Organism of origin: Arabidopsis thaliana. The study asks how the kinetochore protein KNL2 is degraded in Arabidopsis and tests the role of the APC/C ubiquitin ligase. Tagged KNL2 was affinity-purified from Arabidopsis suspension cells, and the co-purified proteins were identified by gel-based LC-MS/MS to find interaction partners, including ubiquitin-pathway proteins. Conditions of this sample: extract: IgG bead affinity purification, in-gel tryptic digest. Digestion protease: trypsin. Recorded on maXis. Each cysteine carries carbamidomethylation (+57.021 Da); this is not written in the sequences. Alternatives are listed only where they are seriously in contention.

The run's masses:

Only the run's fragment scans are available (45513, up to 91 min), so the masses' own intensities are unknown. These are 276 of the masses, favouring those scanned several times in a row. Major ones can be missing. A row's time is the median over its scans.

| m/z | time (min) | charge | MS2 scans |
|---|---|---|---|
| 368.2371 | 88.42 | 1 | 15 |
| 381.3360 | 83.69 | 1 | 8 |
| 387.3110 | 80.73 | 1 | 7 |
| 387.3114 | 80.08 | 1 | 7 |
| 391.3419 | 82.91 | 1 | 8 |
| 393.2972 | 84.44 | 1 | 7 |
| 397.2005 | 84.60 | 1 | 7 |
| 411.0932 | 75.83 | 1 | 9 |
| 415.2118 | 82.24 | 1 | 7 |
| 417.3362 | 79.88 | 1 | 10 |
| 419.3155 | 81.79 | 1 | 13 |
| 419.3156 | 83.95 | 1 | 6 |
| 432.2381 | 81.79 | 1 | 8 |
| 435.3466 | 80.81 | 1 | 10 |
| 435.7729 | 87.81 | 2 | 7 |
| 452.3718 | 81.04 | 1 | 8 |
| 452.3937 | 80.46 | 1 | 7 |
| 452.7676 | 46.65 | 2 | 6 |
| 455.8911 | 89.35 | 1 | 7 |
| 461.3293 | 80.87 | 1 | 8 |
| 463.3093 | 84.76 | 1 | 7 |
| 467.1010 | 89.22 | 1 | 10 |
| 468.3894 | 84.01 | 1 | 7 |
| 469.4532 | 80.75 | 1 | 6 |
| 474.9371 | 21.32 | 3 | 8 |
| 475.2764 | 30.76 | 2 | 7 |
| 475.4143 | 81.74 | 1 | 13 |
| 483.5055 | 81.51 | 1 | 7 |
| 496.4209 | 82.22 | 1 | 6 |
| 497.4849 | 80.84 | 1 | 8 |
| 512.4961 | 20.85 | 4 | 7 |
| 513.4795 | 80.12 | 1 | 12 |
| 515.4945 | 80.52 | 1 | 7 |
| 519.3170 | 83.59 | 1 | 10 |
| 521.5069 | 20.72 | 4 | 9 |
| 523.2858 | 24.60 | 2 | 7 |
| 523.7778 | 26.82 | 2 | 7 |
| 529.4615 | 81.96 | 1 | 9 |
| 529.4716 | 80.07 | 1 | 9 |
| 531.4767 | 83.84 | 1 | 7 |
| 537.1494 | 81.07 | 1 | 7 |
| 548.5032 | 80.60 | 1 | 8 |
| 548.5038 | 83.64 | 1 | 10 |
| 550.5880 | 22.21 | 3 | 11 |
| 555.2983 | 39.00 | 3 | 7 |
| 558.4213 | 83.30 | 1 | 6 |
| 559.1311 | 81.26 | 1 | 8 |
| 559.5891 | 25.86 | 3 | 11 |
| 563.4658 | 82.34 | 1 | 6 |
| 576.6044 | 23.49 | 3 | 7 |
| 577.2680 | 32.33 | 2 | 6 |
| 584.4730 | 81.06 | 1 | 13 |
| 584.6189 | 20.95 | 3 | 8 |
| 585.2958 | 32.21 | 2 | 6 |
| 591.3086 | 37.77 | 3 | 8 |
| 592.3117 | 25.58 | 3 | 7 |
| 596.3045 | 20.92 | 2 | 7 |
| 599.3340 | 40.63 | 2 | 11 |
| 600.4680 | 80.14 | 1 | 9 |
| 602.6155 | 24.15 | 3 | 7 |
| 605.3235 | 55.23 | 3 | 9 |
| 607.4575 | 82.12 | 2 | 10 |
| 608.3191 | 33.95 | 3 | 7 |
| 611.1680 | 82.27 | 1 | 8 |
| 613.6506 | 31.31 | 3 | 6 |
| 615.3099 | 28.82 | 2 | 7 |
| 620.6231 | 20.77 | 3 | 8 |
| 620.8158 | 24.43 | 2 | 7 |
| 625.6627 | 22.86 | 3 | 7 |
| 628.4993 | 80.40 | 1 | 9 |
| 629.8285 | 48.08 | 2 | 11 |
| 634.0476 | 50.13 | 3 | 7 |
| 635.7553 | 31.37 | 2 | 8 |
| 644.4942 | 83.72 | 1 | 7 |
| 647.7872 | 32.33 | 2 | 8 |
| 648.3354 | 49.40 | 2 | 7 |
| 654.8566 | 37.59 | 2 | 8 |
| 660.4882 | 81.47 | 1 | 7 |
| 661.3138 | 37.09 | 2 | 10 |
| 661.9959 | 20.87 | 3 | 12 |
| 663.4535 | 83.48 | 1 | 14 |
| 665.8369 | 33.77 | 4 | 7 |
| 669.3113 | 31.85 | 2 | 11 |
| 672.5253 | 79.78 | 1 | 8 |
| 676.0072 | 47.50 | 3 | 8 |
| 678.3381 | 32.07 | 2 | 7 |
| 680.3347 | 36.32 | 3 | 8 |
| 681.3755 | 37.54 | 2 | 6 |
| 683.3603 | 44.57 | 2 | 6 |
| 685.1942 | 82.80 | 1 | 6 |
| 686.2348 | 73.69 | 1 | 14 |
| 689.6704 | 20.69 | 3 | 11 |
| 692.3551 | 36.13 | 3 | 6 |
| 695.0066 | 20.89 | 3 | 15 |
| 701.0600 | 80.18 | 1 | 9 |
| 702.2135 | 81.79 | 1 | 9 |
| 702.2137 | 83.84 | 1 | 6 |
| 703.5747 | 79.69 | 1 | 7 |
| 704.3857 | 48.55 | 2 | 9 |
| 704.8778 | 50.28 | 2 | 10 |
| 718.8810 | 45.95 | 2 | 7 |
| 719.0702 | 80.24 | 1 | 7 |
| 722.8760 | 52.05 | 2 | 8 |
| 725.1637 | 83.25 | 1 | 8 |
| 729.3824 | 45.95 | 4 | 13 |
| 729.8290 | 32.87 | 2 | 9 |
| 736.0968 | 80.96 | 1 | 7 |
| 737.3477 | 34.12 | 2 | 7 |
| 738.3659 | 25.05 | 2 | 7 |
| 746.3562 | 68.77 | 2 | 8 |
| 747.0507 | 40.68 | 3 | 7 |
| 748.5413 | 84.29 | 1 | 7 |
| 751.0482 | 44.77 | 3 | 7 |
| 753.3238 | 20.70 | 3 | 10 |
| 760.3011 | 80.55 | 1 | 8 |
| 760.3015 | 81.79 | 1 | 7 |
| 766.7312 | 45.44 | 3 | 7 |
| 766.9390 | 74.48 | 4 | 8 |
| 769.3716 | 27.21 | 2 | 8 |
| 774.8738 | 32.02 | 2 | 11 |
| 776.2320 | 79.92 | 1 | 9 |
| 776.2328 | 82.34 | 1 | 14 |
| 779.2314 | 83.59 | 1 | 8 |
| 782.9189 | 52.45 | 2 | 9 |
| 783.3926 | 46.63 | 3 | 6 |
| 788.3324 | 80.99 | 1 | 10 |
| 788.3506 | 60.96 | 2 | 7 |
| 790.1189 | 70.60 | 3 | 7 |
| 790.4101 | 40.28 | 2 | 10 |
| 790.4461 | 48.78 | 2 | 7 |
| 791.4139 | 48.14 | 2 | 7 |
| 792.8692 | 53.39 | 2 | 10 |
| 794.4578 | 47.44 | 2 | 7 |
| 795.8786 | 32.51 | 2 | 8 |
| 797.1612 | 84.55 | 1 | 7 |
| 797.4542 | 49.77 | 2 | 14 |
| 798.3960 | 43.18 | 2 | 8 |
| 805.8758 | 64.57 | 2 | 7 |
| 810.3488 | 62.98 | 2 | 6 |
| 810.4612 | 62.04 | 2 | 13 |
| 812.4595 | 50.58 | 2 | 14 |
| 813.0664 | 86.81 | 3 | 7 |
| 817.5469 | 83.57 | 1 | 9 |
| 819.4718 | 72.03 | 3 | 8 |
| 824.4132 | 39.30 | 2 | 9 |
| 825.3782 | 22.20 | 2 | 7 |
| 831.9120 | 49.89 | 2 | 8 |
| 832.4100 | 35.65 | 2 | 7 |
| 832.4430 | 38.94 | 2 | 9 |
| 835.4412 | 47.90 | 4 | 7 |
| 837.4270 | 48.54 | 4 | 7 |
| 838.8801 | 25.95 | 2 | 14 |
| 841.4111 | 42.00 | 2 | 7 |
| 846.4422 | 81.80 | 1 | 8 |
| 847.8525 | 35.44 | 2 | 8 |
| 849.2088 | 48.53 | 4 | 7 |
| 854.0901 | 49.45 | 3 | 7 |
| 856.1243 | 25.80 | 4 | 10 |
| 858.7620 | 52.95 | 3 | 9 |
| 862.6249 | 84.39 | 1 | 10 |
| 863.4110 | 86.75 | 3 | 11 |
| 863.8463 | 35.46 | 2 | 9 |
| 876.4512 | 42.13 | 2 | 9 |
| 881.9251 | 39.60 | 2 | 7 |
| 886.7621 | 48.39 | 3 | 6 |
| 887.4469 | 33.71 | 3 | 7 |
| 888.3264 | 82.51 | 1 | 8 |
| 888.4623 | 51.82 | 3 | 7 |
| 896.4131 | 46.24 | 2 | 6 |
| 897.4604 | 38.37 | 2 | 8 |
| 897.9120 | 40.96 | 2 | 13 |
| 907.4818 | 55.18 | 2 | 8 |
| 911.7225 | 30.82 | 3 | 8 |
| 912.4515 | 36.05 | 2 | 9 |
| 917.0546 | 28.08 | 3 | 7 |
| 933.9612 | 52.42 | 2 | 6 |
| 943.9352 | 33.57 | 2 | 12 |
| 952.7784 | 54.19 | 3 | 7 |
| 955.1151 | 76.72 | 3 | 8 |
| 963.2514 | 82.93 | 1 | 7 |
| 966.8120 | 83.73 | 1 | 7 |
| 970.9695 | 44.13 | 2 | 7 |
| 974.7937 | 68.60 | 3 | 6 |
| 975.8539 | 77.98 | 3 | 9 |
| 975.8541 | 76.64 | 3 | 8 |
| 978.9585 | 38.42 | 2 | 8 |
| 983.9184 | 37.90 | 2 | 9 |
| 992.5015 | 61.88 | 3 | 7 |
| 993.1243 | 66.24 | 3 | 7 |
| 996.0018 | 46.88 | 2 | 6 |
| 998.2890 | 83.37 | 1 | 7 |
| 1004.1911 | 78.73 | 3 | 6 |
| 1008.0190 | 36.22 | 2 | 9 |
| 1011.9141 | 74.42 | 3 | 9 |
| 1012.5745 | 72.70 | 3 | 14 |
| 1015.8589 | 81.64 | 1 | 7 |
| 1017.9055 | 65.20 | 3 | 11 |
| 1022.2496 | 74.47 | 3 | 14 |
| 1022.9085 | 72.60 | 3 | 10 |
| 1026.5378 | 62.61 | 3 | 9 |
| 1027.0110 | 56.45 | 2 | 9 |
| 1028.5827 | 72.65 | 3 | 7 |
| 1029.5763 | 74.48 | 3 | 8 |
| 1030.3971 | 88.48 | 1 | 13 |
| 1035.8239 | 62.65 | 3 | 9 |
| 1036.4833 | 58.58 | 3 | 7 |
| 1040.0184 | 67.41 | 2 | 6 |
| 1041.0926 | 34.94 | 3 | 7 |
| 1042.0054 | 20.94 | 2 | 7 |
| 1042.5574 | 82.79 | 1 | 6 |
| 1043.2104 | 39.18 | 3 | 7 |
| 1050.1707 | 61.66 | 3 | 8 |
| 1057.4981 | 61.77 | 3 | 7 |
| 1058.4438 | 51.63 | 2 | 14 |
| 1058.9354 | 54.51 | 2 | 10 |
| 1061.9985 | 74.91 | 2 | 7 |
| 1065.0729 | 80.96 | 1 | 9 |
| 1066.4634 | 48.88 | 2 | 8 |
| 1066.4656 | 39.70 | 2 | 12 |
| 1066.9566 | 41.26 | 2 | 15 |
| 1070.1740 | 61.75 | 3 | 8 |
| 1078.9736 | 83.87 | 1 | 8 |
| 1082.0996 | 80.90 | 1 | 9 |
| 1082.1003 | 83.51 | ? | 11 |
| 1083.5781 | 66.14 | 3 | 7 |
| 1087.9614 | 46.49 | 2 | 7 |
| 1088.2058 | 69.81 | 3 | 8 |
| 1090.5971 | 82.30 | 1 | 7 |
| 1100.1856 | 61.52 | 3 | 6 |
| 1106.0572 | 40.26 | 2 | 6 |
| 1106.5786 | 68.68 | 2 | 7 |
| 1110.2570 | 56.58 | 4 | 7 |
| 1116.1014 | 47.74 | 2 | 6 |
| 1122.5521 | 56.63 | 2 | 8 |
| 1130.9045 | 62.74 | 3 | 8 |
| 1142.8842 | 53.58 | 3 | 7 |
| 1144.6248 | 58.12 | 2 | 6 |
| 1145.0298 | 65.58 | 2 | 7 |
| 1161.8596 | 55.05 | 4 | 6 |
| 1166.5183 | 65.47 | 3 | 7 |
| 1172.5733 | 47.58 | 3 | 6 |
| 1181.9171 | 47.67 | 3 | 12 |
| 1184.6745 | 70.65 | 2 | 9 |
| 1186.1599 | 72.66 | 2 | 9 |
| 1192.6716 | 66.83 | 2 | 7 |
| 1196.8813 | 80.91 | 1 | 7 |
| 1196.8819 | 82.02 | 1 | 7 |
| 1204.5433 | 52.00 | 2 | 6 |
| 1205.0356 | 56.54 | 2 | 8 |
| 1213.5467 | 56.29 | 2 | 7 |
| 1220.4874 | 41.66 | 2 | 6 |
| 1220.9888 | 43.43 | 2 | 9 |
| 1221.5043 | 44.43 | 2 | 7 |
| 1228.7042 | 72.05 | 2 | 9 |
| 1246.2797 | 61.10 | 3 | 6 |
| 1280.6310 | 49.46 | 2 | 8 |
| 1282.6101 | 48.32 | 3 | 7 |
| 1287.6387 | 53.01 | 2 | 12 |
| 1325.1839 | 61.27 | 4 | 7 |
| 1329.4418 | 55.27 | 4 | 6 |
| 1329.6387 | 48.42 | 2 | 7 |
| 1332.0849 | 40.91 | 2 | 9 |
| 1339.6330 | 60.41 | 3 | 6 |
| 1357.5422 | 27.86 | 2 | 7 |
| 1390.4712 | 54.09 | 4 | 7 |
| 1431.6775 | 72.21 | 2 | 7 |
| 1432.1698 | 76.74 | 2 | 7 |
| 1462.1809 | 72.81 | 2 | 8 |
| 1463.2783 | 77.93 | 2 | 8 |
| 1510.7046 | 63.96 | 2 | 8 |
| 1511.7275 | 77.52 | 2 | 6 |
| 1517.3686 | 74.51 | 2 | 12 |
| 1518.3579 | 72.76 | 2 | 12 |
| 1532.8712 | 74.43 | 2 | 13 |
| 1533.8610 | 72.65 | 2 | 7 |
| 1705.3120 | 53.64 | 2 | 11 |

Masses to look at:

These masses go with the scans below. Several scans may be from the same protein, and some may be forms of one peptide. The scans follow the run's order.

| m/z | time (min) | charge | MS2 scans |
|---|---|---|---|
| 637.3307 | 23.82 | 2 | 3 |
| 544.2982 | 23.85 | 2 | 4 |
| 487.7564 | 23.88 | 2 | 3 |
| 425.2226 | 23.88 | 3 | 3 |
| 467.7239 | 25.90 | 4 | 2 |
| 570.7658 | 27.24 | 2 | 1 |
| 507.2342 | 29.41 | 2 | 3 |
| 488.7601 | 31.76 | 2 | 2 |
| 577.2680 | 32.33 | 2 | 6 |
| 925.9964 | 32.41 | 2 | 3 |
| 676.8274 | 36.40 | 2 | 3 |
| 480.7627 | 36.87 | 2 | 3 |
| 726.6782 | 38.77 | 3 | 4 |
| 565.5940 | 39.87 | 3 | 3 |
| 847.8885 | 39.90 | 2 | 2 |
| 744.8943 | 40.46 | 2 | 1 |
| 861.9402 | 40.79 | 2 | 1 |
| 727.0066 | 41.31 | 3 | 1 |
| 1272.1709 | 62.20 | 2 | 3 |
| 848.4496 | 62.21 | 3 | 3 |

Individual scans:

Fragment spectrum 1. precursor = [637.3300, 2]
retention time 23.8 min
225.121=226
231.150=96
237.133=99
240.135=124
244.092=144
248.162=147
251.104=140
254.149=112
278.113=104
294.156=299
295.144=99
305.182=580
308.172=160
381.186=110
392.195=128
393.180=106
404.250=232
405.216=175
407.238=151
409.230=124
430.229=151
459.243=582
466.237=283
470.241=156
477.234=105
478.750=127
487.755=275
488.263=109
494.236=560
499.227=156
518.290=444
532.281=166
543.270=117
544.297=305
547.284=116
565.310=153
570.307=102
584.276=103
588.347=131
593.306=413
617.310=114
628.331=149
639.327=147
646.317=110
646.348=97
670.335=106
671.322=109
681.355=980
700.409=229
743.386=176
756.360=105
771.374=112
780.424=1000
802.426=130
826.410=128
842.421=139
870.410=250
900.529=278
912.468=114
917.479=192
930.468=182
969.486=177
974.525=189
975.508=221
Peak labels: 780.424 (y7), 681.355 (y6), 459.243 (y8++), 305.182 (y3), 494.236 (b5), 518.290 (y5), 593.306 (b6), 544.297 (y10++), 294.156 (internal GHV), 466.237 (a5), 487.755 (y9++), 870.410 (b8), 404.250 (y4), 917.479 (y8), 969.486 (b9), 308.172 (internal IGH), 565.310 (a6), 407.238 (internal IGHV), 628.331 (p-H2O++), 248.162 (y2), 842.421 (a8), 478.750 (y9-H2O++), 756.360 (b7), 278.113 (internal YN), 237.133 (internal HV)
Rank 1: GEIGHVYNVGTK, confident, 99%

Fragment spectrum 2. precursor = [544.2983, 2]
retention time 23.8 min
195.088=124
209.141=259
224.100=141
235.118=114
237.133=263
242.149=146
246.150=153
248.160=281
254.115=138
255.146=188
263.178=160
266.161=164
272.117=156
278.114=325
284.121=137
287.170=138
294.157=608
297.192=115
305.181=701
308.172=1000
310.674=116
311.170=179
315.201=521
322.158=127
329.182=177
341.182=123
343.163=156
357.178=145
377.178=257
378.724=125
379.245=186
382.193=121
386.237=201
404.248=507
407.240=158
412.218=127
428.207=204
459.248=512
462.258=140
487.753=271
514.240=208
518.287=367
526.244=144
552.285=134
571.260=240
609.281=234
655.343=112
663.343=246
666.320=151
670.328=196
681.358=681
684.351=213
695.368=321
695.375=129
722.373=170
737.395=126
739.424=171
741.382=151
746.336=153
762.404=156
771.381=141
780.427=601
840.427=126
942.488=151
Compared with scan 1, the neutral mass is about 186.06 Da lighter. Recurring here: that scan's y2, y3, y4, y5, y6, y7, y8++ and y9++. Shifted by that mass: that scan's b5 to 308.172 (b3 here), b6 to 407.240 (b4 here), b8 to 684.351 (b6 here).
Peak labels: 308.172 (b3), 305.181 (y3), 681.358 (y6), 294.157 (internal GHV), 780.427 (y7), 459.248 (y8++), 404.248 (y4), 518.287 (y5), 278.114 (internal YN), 248.160 (y2), 487.753 (y9++), 237.133 (internal HV), 209.141 (internal HV-CO), 663.343 (y6-H2O), 684.351 (b6), 514.240 (internal HVYN), 386.237 (y4-H2O), 379.245 (a4), 407.240 (b4), 762.404 (y7-H2O), 287.170 (y3-H2O), 552.285 (b5-H2O), 840.427 (b8), 195.088 (internal GH), 341.182 (y6++)
Rank 1: IGHVYNVGTK, confident, 99%

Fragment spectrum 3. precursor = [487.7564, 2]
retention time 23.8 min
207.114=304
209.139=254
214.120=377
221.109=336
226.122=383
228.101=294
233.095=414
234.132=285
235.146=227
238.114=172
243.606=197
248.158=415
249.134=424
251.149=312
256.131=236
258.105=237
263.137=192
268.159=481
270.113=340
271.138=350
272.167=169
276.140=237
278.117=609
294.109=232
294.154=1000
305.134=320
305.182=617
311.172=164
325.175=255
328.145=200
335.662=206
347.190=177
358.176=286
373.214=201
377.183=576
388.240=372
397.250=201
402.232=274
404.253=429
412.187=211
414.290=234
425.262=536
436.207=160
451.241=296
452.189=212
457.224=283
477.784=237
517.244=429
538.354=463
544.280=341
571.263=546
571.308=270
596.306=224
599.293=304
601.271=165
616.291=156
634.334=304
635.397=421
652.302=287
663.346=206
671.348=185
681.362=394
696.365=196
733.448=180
Against scan 2, this peptide measures about 113.08 Da lighter. Recurring here: that scan's y2, y3, y4 and y6. Moved by the same mass: scan 2's b4 to 294.154 (b3 here), b6 to 571.263 (b5 here).
Peak labels: 294.154 (b3), 305.182 (y3), 377.183 (internal VYN), 571.263 (b5), 404.253 (y4), 248.158 (y2), 681.362 (y6), 271.138 (internal NVG), 457.224 (b4), 335.662 (b6++), 663.346 (y6-H2O)
Rank 1: GHVYNVGTK, probable, 90%

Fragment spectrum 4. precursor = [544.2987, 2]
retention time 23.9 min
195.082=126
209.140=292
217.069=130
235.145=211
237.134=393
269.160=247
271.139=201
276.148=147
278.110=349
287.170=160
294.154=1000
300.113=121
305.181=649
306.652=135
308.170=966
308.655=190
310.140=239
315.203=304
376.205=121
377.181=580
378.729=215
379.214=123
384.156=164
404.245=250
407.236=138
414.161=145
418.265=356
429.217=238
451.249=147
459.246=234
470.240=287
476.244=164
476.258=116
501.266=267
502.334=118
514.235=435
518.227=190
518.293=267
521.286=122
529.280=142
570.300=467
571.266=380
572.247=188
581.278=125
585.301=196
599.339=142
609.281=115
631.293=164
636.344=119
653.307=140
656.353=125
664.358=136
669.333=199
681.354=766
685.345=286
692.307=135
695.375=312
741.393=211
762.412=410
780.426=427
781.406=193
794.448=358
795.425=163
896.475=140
The same precursor as scan 2 and at about the same time. Shared peaks include that scan's b3, b4, y3, y4, y5, y6, y7 and y8++.
Peak labels: 294.154 (internal GHV), 308.170 (b3), 681.354 (y6), 305.181 (y3), 377.181 (internal VYN), 570.300 (b5), 514.235 (internal HVYN), 780.426 (y7), 762.412 (y7-H2O), 501.266 (y5-NH3), 518.293 (y5), 404.245 (y4), 459.246 (y8++), 271.139 (internal NVG), 287.170 (y3-H2O), 407.236 (b4)
Rank 1: IGHVYNVGTK, confident, 99%

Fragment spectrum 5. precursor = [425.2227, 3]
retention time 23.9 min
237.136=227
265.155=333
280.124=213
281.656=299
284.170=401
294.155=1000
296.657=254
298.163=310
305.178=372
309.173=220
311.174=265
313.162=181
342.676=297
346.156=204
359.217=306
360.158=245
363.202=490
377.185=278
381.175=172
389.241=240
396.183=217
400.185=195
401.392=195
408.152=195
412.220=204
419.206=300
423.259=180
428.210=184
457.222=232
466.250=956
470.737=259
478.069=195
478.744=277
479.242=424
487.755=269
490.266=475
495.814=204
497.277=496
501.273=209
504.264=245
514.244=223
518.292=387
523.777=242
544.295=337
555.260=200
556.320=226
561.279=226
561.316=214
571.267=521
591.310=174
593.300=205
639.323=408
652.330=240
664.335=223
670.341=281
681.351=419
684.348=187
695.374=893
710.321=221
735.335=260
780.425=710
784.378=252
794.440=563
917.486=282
The same neutral mass as scan 1, in a different charge state and at about the same time. Recurring here: scan 1's b6, y3, y5, y6, y7, y8, y9++ and y10++.
Peak labels: 294.155 (internal GHV), 780.425 (y7), 363.202 (y10+++), 479.242 (y9-NH3++), 681.351 (y6), 518.292 (y5), 305.178 (y3), 544.295 (y10++), 917.486 (y8), 478.744 (y9-H2O++), 487.755 (y9++), 664.335 (y6-NH3), 501.273 (y5-NH3), 593.300 (b6)
Rank 1: GEIGHVYNVGTK, confident, 99%

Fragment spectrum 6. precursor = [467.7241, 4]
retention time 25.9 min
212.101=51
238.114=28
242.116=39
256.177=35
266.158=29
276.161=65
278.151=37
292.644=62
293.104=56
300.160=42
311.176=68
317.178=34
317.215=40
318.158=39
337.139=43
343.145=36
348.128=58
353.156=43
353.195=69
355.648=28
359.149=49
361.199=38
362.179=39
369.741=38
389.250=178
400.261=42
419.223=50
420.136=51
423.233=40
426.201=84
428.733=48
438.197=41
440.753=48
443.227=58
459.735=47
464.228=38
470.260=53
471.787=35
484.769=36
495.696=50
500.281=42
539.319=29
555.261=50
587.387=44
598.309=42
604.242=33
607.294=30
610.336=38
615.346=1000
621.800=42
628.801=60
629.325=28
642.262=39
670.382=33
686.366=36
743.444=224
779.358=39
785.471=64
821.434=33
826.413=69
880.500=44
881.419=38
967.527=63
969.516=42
Peak labels: 615.346 (y5), 743.444 (y6), 389.250 (y3), 426.201 (b4), 353.195 (internal SHK), 311.176 (b3), 967.527 (y8), 628.801 (y10++), 212.101 (b2), 440.753 (y7++), 880.500 (y7), 500.281 (y4-H2O), 598.309 (y5-NH3), 779.358 (y12++)
Rank 1: PNVDWCESHKPETIR, confident, 99%

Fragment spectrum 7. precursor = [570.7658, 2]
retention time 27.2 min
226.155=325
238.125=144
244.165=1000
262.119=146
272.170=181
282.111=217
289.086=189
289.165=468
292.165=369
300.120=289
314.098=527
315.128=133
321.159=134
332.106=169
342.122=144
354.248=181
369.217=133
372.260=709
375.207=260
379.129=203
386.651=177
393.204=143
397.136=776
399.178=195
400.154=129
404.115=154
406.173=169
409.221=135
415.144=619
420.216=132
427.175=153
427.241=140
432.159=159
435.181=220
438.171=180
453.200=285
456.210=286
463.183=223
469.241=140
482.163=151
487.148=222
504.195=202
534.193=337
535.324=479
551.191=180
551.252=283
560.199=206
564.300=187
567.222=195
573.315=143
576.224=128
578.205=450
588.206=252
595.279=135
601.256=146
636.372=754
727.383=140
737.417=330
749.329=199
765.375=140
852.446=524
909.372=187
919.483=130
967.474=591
Peak labels: 244.165 (y2), 636.372 (y5), 372.260 (y3), 967.474 (y8), 852.446 (y7), 535.324 (y4), 737.417 (y6), 226.155 (y2-H2O), 588.206 (b5-H2O), 487.148 (b4-H2O), 289.086 (b2), 354.248 (y3-H2O), 404.115 (b3), 369.217 (y6++)
Rank 1: (ac)-MDDTTYKPK, confident, 99%

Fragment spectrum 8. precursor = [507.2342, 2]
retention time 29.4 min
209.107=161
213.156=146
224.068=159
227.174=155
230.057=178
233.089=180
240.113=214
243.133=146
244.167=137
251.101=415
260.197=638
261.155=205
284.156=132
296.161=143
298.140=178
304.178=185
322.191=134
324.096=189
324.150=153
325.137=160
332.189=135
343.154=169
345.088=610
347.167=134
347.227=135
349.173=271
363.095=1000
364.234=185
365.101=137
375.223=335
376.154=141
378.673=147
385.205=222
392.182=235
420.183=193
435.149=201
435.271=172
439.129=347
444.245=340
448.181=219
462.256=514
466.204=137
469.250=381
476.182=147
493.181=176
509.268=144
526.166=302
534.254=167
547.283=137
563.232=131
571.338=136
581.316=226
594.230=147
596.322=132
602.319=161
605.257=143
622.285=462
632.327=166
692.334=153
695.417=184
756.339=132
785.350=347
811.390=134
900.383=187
Peak labels: 363.095 (internal CSD), 260.197 (y2), 345.088 (internal CSD-H2O), 462.256 (y4), 622.285 (y5), 439.129 (internal DYC), 785.350 (y6), 444.245 (y4-H2O), 375.223 (y3), 392.182 (b3), 900.383 (y7), 476.182 (internal CSDL), 605.257 (y5-NH3)
Rank 1: LDYCSDLK, confident, 99%

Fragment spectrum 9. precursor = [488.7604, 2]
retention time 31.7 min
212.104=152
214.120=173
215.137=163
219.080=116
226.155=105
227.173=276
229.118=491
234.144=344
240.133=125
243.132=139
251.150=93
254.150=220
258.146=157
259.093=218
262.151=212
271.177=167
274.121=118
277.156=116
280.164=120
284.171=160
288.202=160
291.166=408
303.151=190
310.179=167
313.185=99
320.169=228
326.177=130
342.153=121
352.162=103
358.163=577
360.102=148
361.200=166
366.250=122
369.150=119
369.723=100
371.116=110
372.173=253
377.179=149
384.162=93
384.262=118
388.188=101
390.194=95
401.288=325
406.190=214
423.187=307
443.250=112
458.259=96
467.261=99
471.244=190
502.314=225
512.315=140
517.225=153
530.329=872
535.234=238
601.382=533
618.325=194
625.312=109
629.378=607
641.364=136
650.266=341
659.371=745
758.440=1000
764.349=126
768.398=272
Peak labels: 758.440 (y6), 530.329 (y4), 659.371 (y5), 358.163 (internal VEE), 401.288 (y3), 372.173 (internal EEL), 254.150 (b3-CH4SO), 471.244 (internal VEEL), 271.177 (y2-NH3), 288.202 (y2), 512.315 (y4-H2O), 641.364 (y5-H2O), 384.262 (y3-NH3), 219.080 (b2)
Rank 1: AM(ox)VEELLR, confident, 99%

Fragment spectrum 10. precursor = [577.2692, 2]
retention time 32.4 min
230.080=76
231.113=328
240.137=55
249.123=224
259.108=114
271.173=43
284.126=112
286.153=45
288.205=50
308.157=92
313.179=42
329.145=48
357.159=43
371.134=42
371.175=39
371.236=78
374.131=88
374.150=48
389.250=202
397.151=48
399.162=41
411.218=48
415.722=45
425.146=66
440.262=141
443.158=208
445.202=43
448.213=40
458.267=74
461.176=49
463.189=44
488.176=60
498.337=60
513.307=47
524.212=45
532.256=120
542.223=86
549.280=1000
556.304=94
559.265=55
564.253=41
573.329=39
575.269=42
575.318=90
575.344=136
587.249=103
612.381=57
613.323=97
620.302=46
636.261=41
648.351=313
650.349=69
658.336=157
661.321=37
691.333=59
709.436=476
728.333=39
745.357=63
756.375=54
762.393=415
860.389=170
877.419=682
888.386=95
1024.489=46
Peak labels: 549.280 (y4), 877.419 (y7), 762.393 (y6), 648.351 (y5), 249.123 (a2), 389.250 (y3), 860.389 (y7-NH3), 532.256 (y4-NH3), 259.108 (b2-H2O), 587.249 (b5-H2O), 374.131 (b3-H2O), 371.236 (y3-H2O), 230.080 (internal DN), 488.176 (b4-H2O), 288.205 (y2), 374.150 (internal NVC), 329.145 (internal DNV), 1024.489 (y8), 271.173 (y2-NH3)
Rank 1: EFDNVCTLR, confident, 99%

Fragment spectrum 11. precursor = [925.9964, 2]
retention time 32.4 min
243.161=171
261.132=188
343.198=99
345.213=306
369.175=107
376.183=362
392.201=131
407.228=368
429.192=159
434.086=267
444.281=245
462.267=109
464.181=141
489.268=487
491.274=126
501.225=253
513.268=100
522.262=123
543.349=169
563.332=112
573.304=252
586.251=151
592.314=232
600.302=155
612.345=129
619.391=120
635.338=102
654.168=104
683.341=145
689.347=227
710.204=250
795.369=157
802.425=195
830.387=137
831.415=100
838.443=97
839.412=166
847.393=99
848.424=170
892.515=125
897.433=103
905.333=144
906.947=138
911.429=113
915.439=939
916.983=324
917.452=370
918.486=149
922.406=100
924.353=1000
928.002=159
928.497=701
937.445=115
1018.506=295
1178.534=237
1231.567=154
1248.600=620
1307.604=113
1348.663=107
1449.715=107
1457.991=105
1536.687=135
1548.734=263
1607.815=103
Peak labels: 916.983 (p-H2O++), 345.213 (y3), 444.281 (y4), 543.349 (y5), 892.515 (y8), 1607.815 (b15), 831.415 (b8), 343.198 (b3)
Rank 1: KDVSSNTVQTFTVVTPK, probable, 90%

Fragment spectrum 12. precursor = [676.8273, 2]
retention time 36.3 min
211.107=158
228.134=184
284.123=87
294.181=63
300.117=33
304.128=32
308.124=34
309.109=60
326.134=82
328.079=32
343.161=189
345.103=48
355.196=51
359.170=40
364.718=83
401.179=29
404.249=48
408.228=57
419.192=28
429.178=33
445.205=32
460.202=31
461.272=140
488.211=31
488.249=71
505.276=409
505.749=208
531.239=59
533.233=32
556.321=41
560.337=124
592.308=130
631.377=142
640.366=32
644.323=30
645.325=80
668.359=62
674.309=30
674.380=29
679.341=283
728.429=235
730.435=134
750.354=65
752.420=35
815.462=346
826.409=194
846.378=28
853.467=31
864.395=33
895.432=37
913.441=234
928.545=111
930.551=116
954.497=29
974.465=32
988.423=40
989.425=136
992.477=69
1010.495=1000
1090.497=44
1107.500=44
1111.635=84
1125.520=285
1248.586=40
Peak labels: 1010.495 (y9), 505.276 (y4), 1125.520 (y10), 679.341 (y6), 913.441 (y8), 505.749 (y9++), 826.409 (y7), 343.161 (b3), 228.134 (b2), 211.107 (b2-NH3), 592.308 (y5), 326.134 (b3-NH3), 488.249 (y4-NH3), 992.477 (y9-H2O), 294.181 (y2), 408.228 (y3), 1107.500 (y10-H2O), 359.170 (internal PNF), 895.432 (y8-H2O), 300.117 (internal DPS), 674.309 (b6), 419.192 (internal PSFS)
Rank 1: NLDPSFSSPNFK, confident, 99%

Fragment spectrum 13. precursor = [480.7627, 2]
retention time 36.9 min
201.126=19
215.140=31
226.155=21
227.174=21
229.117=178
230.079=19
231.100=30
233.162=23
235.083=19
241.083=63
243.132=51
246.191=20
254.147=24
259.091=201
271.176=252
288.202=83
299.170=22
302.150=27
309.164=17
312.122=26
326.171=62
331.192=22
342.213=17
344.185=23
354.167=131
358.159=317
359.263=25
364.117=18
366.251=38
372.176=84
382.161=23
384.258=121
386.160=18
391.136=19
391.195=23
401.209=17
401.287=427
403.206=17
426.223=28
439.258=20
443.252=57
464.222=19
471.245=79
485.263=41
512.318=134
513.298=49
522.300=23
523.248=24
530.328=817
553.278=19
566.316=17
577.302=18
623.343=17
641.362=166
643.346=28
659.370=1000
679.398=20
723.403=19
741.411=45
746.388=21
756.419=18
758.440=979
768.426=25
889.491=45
Relative to scan 9, this peptide measures about 16.00 Da lighter. The peaks in common include that scan's y2, y3, y4, y5 and y6.
Peak labels: 659.370 (y5), 758.440 (y6), 530.328 (y4), 401.287 (y3), 358.159 (internal VEE), 271.176 (y2-NH3), 259.091 (internal EE), 229.117 (internal VE), 641.362 (y5-H2O), 512.318 (y4-H2O), 354.167 (internal EEL-H2O), 384.258 (y3-NH3), 372.176 (internal EEL), 288.202 (y2), 471.245 (internal VEEL), 241.083 (internal EE-H2O), 243.132 (internal EL), 513.298 (y4-NH3), 741.411 (y6-NH3), 485.263 (internal EELL), 215.140 (internal EL-CO), 302.150 (b3), 227.174 (internal LL)
Rank 1: AMVEELLR, confident, 99%

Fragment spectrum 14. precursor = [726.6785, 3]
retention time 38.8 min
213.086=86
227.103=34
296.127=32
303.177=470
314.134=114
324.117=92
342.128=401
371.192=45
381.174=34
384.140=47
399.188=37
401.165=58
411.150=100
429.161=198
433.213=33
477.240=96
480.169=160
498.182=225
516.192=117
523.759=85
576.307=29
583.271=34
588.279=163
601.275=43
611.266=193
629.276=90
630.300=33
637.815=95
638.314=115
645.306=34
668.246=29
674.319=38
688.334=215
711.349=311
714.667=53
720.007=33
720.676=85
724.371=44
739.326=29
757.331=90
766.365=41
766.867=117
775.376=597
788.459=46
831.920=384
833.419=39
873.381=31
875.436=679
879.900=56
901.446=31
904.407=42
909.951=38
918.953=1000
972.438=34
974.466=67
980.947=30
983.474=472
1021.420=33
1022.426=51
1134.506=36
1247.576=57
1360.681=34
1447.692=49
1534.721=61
Peak labels: 918.953 (y15++), 875.436 (y14++), 775.376 (y12++), 983.474 (y16++), 303.177 (y2), 342.128 (b3), 831.920 (y13++), 711.349 (y11++), 498.182 (b5-H2O), 688.334 (y17+++), 429.161 (b4), 611.266 (b6-H2O), 588.279 (y9++), 766.867 (y12-NH3++), 516.192 (b5), 638.314 (y10++ 13C), 314.134 (a3), 411.150 (b4-H2O), 637.815 (y10++), 324.117 (b3-H2O), 757.331 (b7), 629.276 (b6), 213.086 (b2), 720.676 (p-H2O+++), 523.759 (y8++), 974.466 (y16-H2O++), 401.165 (a4), 904.407 (b8), 766.365 (y12-H2O++), 909.951 (y15-H2O++), 227.103 (internal PE), 739.326 (b7-H2O)
Rank 1: DPESSIQFVENRPFNDQR, confident, 99%

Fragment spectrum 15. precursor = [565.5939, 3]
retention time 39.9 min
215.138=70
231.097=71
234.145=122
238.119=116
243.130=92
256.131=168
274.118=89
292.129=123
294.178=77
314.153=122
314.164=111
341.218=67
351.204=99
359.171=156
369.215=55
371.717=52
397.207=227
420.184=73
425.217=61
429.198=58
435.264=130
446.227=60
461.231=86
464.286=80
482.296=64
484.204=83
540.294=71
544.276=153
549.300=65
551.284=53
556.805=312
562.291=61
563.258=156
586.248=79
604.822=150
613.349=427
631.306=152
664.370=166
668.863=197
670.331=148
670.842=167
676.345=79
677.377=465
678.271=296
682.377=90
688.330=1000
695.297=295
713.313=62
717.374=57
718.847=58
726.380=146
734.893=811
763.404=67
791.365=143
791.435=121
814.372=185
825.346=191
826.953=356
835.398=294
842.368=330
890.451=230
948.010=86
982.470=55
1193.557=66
Peak labels: 688.330 (y6), 842.368 (b7-H2O), 695.297 (b6-H2O), 835.398 (y7), 397.207 (y3), 359.171 (internal PNF), 563.258 (internal PNFFG), 544.276 (y4), 631.306 (y5), 292.129 (internal FGS), 234.145 (y2), 274.118 (internal FGS-H2O), 484.204 (b4-H2O), 231.097 (a2), 1193.557 (y10), 713.313 (b6), 718.847 (y12++), 982.470 (y8)
Rank 1: EEDKPNFFGSFYSK, confident, 99%

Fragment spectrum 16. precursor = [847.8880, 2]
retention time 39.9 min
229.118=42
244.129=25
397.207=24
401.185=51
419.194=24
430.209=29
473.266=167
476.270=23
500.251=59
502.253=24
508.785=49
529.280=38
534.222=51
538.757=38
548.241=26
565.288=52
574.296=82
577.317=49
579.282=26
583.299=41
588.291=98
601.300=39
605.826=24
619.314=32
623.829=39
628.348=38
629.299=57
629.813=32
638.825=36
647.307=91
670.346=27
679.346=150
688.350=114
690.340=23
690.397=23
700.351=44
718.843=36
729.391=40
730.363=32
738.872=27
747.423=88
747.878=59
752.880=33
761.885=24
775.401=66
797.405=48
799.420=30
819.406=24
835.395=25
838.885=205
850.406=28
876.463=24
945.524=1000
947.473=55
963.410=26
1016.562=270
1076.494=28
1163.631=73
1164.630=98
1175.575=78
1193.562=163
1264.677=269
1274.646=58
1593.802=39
Same neutral mass as scan 15, at another charge and at about the same time. The peaks in common include that scan's y3, y7, y10 and y12++.
Peak labels: 838.885 (p-H2O++), 1193.562 (y10), 588.291 (y10-H2O++), 1175.575 (y10-H2O), 718.843 (y12++), 835.395 (y7), 397.207 (y3)
Rank 1: EEDKPNFFGSFYSK, probable, 90%
Likely co-fragmented peptide: VETGM(ox)IKPGM(ox)VVTFAPTGLTTEVK, 3+, precursor 846.78. Ions: 229.118 (b2), 476.270 (y4), 534.222 (b5), 577.317 (y5), 647.307 (b6), 747.423 (y7), 775.401 (b7), 945.524 (y9), 1016.562 (y10), 1163.631 (y11), 1264.677 (y12), 1274.646 (b12), 1593.802 (b15)

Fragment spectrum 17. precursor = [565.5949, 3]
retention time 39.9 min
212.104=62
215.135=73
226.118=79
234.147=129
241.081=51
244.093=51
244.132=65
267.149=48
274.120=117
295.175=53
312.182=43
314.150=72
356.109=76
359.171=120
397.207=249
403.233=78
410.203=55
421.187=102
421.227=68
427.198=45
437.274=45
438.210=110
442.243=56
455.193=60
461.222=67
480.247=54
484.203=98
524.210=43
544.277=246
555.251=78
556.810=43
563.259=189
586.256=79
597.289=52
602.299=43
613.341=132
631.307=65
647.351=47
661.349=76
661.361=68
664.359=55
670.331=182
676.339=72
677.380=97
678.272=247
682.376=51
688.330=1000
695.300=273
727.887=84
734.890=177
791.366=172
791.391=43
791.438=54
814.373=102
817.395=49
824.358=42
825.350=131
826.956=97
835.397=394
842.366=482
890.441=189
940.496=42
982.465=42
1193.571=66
The same neutral mass as scan 16, in a different charge state and at about the same time. Shared peaks include scan 16's y3, y7 and y10.
Peak labels: 688.330 (y6), 842.366 (b7-H2O), 835.397 (y7), 695.300 (b6-H2O), 397.207 (y3), 544.277 (y4), 563.259 (internal PNFFG), 670.331 (y6-H2O), 234.147 (y2), 359.171 (internal PNF), 484.203 (b4-H2O), 356.109 (b3-H2O), 1193.571 (y10), 631.307 (y5), 244.132 (internal DK), 212.104 (internal PN), 455.193 (internal GSFY), 597.289 (y10++), 241.081 (b2-H2O), 817.395 (y7-H2O), 982.465 (y8)
Rank 1: EEDKPNFFGSFYSK, confident, 99%

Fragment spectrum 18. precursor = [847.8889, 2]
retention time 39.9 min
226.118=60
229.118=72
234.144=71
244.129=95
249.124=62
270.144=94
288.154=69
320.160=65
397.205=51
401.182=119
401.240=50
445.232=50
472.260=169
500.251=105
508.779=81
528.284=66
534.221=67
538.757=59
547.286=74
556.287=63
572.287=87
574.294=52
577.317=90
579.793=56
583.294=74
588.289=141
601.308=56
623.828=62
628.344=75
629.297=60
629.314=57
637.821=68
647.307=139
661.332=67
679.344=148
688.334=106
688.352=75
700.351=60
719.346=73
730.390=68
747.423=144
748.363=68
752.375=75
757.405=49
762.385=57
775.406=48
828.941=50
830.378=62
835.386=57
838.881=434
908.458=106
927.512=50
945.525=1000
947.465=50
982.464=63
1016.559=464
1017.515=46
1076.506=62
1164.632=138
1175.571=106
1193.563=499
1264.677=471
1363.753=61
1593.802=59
The same neutral mass as scan 17, in a different charge state and at about the same time. Recurring here: scan 17's y2, y3, y6, y7, y8 and y10.
Peak labels: 1193.563 (y10), 838.881 (p-H2O++), 588.289 (y10-H2O++), 688.334 (y6), 1175.571 (y10-H2O), 234.144 (y2), 661.332 (y11++), 982.464 (y8), 835.386 (y7), 397.205 (y3)
Rank 1: EEDKPNFFGSFYSK, confident, 99%
Likely co-fragmented peptide: VETGM(ox)IKPGM(ox)VVTFAPTGLTTEVK, 3+, precursor 846.78. Ions: 229.118 (b2), 534.221 (b5), 577.317 (y5), 647.307 (b6), 747.423 (y7), 945.525 (y9), 1016.559 (y10), 1076.506 (b10), 1264.677 (y12), 1593.802 (b15)

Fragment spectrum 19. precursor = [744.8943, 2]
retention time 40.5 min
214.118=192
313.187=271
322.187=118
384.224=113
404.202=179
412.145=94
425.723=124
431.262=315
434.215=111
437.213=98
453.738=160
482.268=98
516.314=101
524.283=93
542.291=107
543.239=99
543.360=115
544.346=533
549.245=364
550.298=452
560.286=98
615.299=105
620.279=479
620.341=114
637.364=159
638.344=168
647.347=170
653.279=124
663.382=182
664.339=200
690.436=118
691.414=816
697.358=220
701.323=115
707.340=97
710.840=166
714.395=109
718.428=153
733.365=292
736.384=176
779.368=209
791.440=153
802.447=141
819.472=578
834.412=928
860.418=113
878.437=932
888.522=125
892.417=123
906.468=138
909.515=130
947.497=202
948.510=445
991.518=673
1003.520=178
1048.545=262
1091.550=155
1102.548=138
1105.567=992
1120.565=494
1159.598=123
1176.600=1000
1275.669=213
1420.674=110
Peak labels: 1176.600 (y11), 1105.567 (y10), 834.412 (y7), 620.279 (y5), 549.245 (y4), 733.365 (y6), 313.187 (b3), 1048.545 (y9), 1275.669 (y12), 947.497 (y8), 214.118 (b2), 736.384 (p-NH3++), 638.344 (y12++), 637.364 (b7-H2O), 384.224 (b4), 434.215 (y3), 542.291 (b6), 524.283 (b6-H2O)
Rank 1: VNVAGTLTLADVCR, confident, 99%

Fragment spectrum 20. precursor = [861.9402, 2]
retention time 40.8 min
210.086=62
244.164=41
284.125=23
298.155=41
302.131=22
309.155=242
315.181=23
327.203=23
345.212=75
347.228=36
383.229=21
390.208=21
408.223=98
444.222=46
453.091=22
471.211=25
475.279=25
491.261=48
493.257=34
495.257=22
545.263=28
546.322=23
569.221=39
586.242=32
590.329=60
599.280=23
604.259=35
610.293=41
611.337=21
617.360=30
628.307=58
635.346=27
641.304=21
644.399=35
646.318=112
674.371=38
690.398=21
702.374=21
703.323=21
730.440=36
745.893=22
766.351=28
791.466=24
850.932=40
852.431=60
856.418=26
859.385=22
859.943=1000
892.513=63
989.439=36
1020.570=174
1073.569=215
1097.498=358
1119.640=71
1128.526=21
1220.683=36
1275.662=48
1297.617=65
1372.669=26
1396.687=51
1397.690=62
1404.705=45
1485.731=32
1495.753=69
Peak labels: 1020.570 (y9), 345.212 (y3), 1119.640 (y10), 892.513 (y8), 244.164 (y2), 1220.683 (y11), 644.399 (y6), 604.259 (b6), 586.242 (b6-H2O), 791.466 (y7), 327.203 (y3-H2O), 284.125 (b3-H2O), 745.893 (y14-H2O++), 302.131 (b3), 703.323 (b7), 702.374 (y13-H2O++)
Rank 1: DVSSNTVQTFTVVTPK, probable, 90%

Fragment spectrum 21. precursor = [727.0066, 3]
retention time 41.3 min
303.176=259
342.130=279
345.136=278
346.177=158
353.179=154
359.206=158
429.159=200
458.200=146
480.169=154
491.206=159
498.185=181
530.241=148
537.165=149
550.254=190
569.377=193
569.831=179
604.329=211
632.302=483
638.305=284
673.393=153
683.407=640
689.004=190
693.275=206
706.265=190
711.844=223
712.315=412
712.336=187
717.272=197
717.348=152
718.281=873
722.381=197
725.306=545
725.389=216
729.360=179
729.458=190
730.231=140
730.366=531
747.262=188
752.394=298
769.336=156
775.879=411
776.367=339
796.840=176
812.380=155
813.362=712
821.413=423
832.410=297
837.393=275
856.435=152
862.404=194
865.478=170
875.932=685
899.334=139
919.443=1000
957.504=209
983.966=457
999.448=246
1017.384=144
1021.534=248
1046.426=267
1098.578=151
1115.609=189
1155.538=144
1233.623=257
Relative to scan 14, this peptide measures about 0.98 Da heavier. Recurring here: scan 14's b3, b4 and y2. Moved by the same mass, divided by the ion's charge: that scan's y10++ to 638.305, y11++ to 711.844, y12++ to 775.879, y13++ to 832.410, y14++ to 875.932.
Peak labels: 919.443 (y15++), 875.932 (y14++), 983.966 (y16++), 775.879 (y12++), 776.367 (y6), 832.410 (y13++), 638.305 (y10++), 342.130 (b3), 303.176 (y2), 711.844 (y11++), 429.159 (b4), 498.185 (b5-H2O)
Rank 1: DPESSIQFVEN(deam)RPFNDQR, probable, 90%

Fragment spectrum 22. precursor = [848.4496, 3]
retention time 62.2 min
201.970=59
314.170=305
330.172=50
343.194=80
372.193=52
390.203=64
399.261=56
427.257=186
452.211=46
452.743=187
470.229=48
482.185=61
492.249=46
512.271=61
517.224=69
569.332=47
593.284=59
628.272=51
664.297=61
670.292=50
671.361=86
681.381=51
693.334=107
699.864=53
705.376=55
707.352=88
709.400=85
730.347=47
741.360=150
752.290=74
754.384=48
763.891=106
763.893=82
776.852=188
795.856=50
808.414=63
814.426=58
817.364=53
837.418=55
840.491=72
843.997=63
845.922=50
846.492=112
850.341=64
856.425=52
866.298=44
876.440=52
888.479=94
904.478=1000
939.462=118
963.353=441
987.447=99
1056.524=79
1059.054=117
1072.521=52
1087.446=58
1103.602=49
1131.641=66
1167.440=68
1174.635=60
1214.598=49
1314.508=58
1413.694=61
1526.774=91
Peak labels: 904.478 (y8), 314.170 (b3), 452.743 (y8++), 427.257 (b4), 939.462 (b9-H2O), 1059.054 (y19++), 1526.774 (b14), 1056.524 (b10), 1413.694 (b13), 399.261 (a4), 856.425 (b8)
Rank 1: VVDIPNSMTVLDELLPISIEM(ox)AK, probable, 90%

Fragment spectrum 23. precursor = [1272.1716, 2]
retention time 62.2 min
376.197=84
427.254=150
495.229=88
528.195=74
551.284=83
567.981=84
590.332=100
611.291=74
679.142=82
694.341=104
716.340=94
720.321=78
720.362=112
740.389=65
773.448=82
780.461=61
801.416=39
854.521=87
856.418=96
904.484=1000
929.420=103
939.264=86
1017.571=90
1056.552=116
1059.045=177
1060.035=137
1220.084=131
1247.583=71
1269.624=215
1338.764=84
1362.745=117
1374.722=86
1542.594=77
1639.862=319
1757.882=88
The same neutral mass as scan 22, at another charge and at about the same time. Shared peaks include scan 22's b4, b8, y8 and y19++.
Peak labels: 904.484 (y8), 1639.862 (b15), 1059.045 (y19++), 427.254 (b4), 1056.552 (b10), 694.341 (y6), 856.418 (b8), 1017.571 (y9), 1374.722 (y12)
Rank 1: VVDIPNSMTVLDELLPISIEM(ox)AK, probable, 90%

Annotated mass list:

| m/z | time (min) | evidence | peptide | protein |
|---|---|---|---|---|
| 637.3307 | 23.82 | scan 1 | GEIGHVYNVGTK | RHM2 |
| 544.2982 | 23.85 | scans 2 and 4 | IGHVYNVGTK | RHM2 |
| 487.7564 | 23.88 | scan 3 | GHVYNVGTK | RHM2 |
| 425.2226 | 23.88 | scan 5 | GEIGHVYNVGTK | RHM2 |
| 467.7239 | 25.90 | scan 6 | PNVDWCESHKPETIR | RHM2 |
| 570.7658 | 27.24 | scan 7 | (ac)-MDDTTYKPK | RHM2 |
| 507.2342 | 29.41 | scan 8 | LDYCSDLK | RHM2 |
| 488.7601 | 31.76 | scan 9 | AM(ox)VEELLR | RHM2 (or a close relative) |
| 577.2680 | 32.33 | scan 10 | EFDNVCTLR | RHM2 (or a close relative) |
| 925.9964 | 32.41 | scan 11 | KDVSSNTVQTFTVVTPK | RHM2 |
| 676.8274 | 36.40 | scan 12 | NLDPSFSSPNFK | RHM2 |
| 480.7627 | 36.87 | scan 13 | AMVEELLR | RHM2 (or a close relative) |
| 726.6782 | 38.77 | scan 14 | DPESSIQFVENRPFNDQR | RHM2 |
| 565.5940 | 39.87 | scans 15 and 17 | EEDKPNFFGSFYSK | RHM2 |
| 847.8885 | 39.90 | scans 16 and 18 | EEDKPNFFGSFYSK | RHM2 |
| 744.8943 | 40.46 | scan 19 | VNVAGTLTLADVCR | RHM2 (or a close relative) |
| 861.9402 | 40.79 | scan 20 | DVSSNTVQTFTVVTPK | RHM2 |
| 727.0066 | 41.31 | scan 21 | DPESSIQFVEN(deam)RPFNDQR | RHM2 |
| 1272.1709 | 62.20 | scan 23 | VVDIPNSMTVLDELLPISIEM(ox)AK | RHM2 |
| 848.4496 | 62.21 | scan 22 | VVDIPNSMTVLDELLPISIEM(ox)AK | RHM2 |

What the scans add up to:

- Scans 1, 2, 3, 4, 5, 6, 7, 8, 9, 10, 11, 12, 13, 14, 15, 16, 17, 18, 19, 20, 21, 22 and 23: 15 peptides of Trifunctional UDP-glucose 4,6-dehydratase/UDP-4-keto-6-deoxy-D-glucose 3,5-epimerase/UDP-4-keto-L-rhamnose-reductase RHM2 (RHM2, Q9LPG6). These scans cover residues 1-9, 43-62, 244-255, 274-291, 357-373, 444-472, 503-516, 519-535 and 560-582 of its 667 residues. 3 of the peptides could also come from a close relative.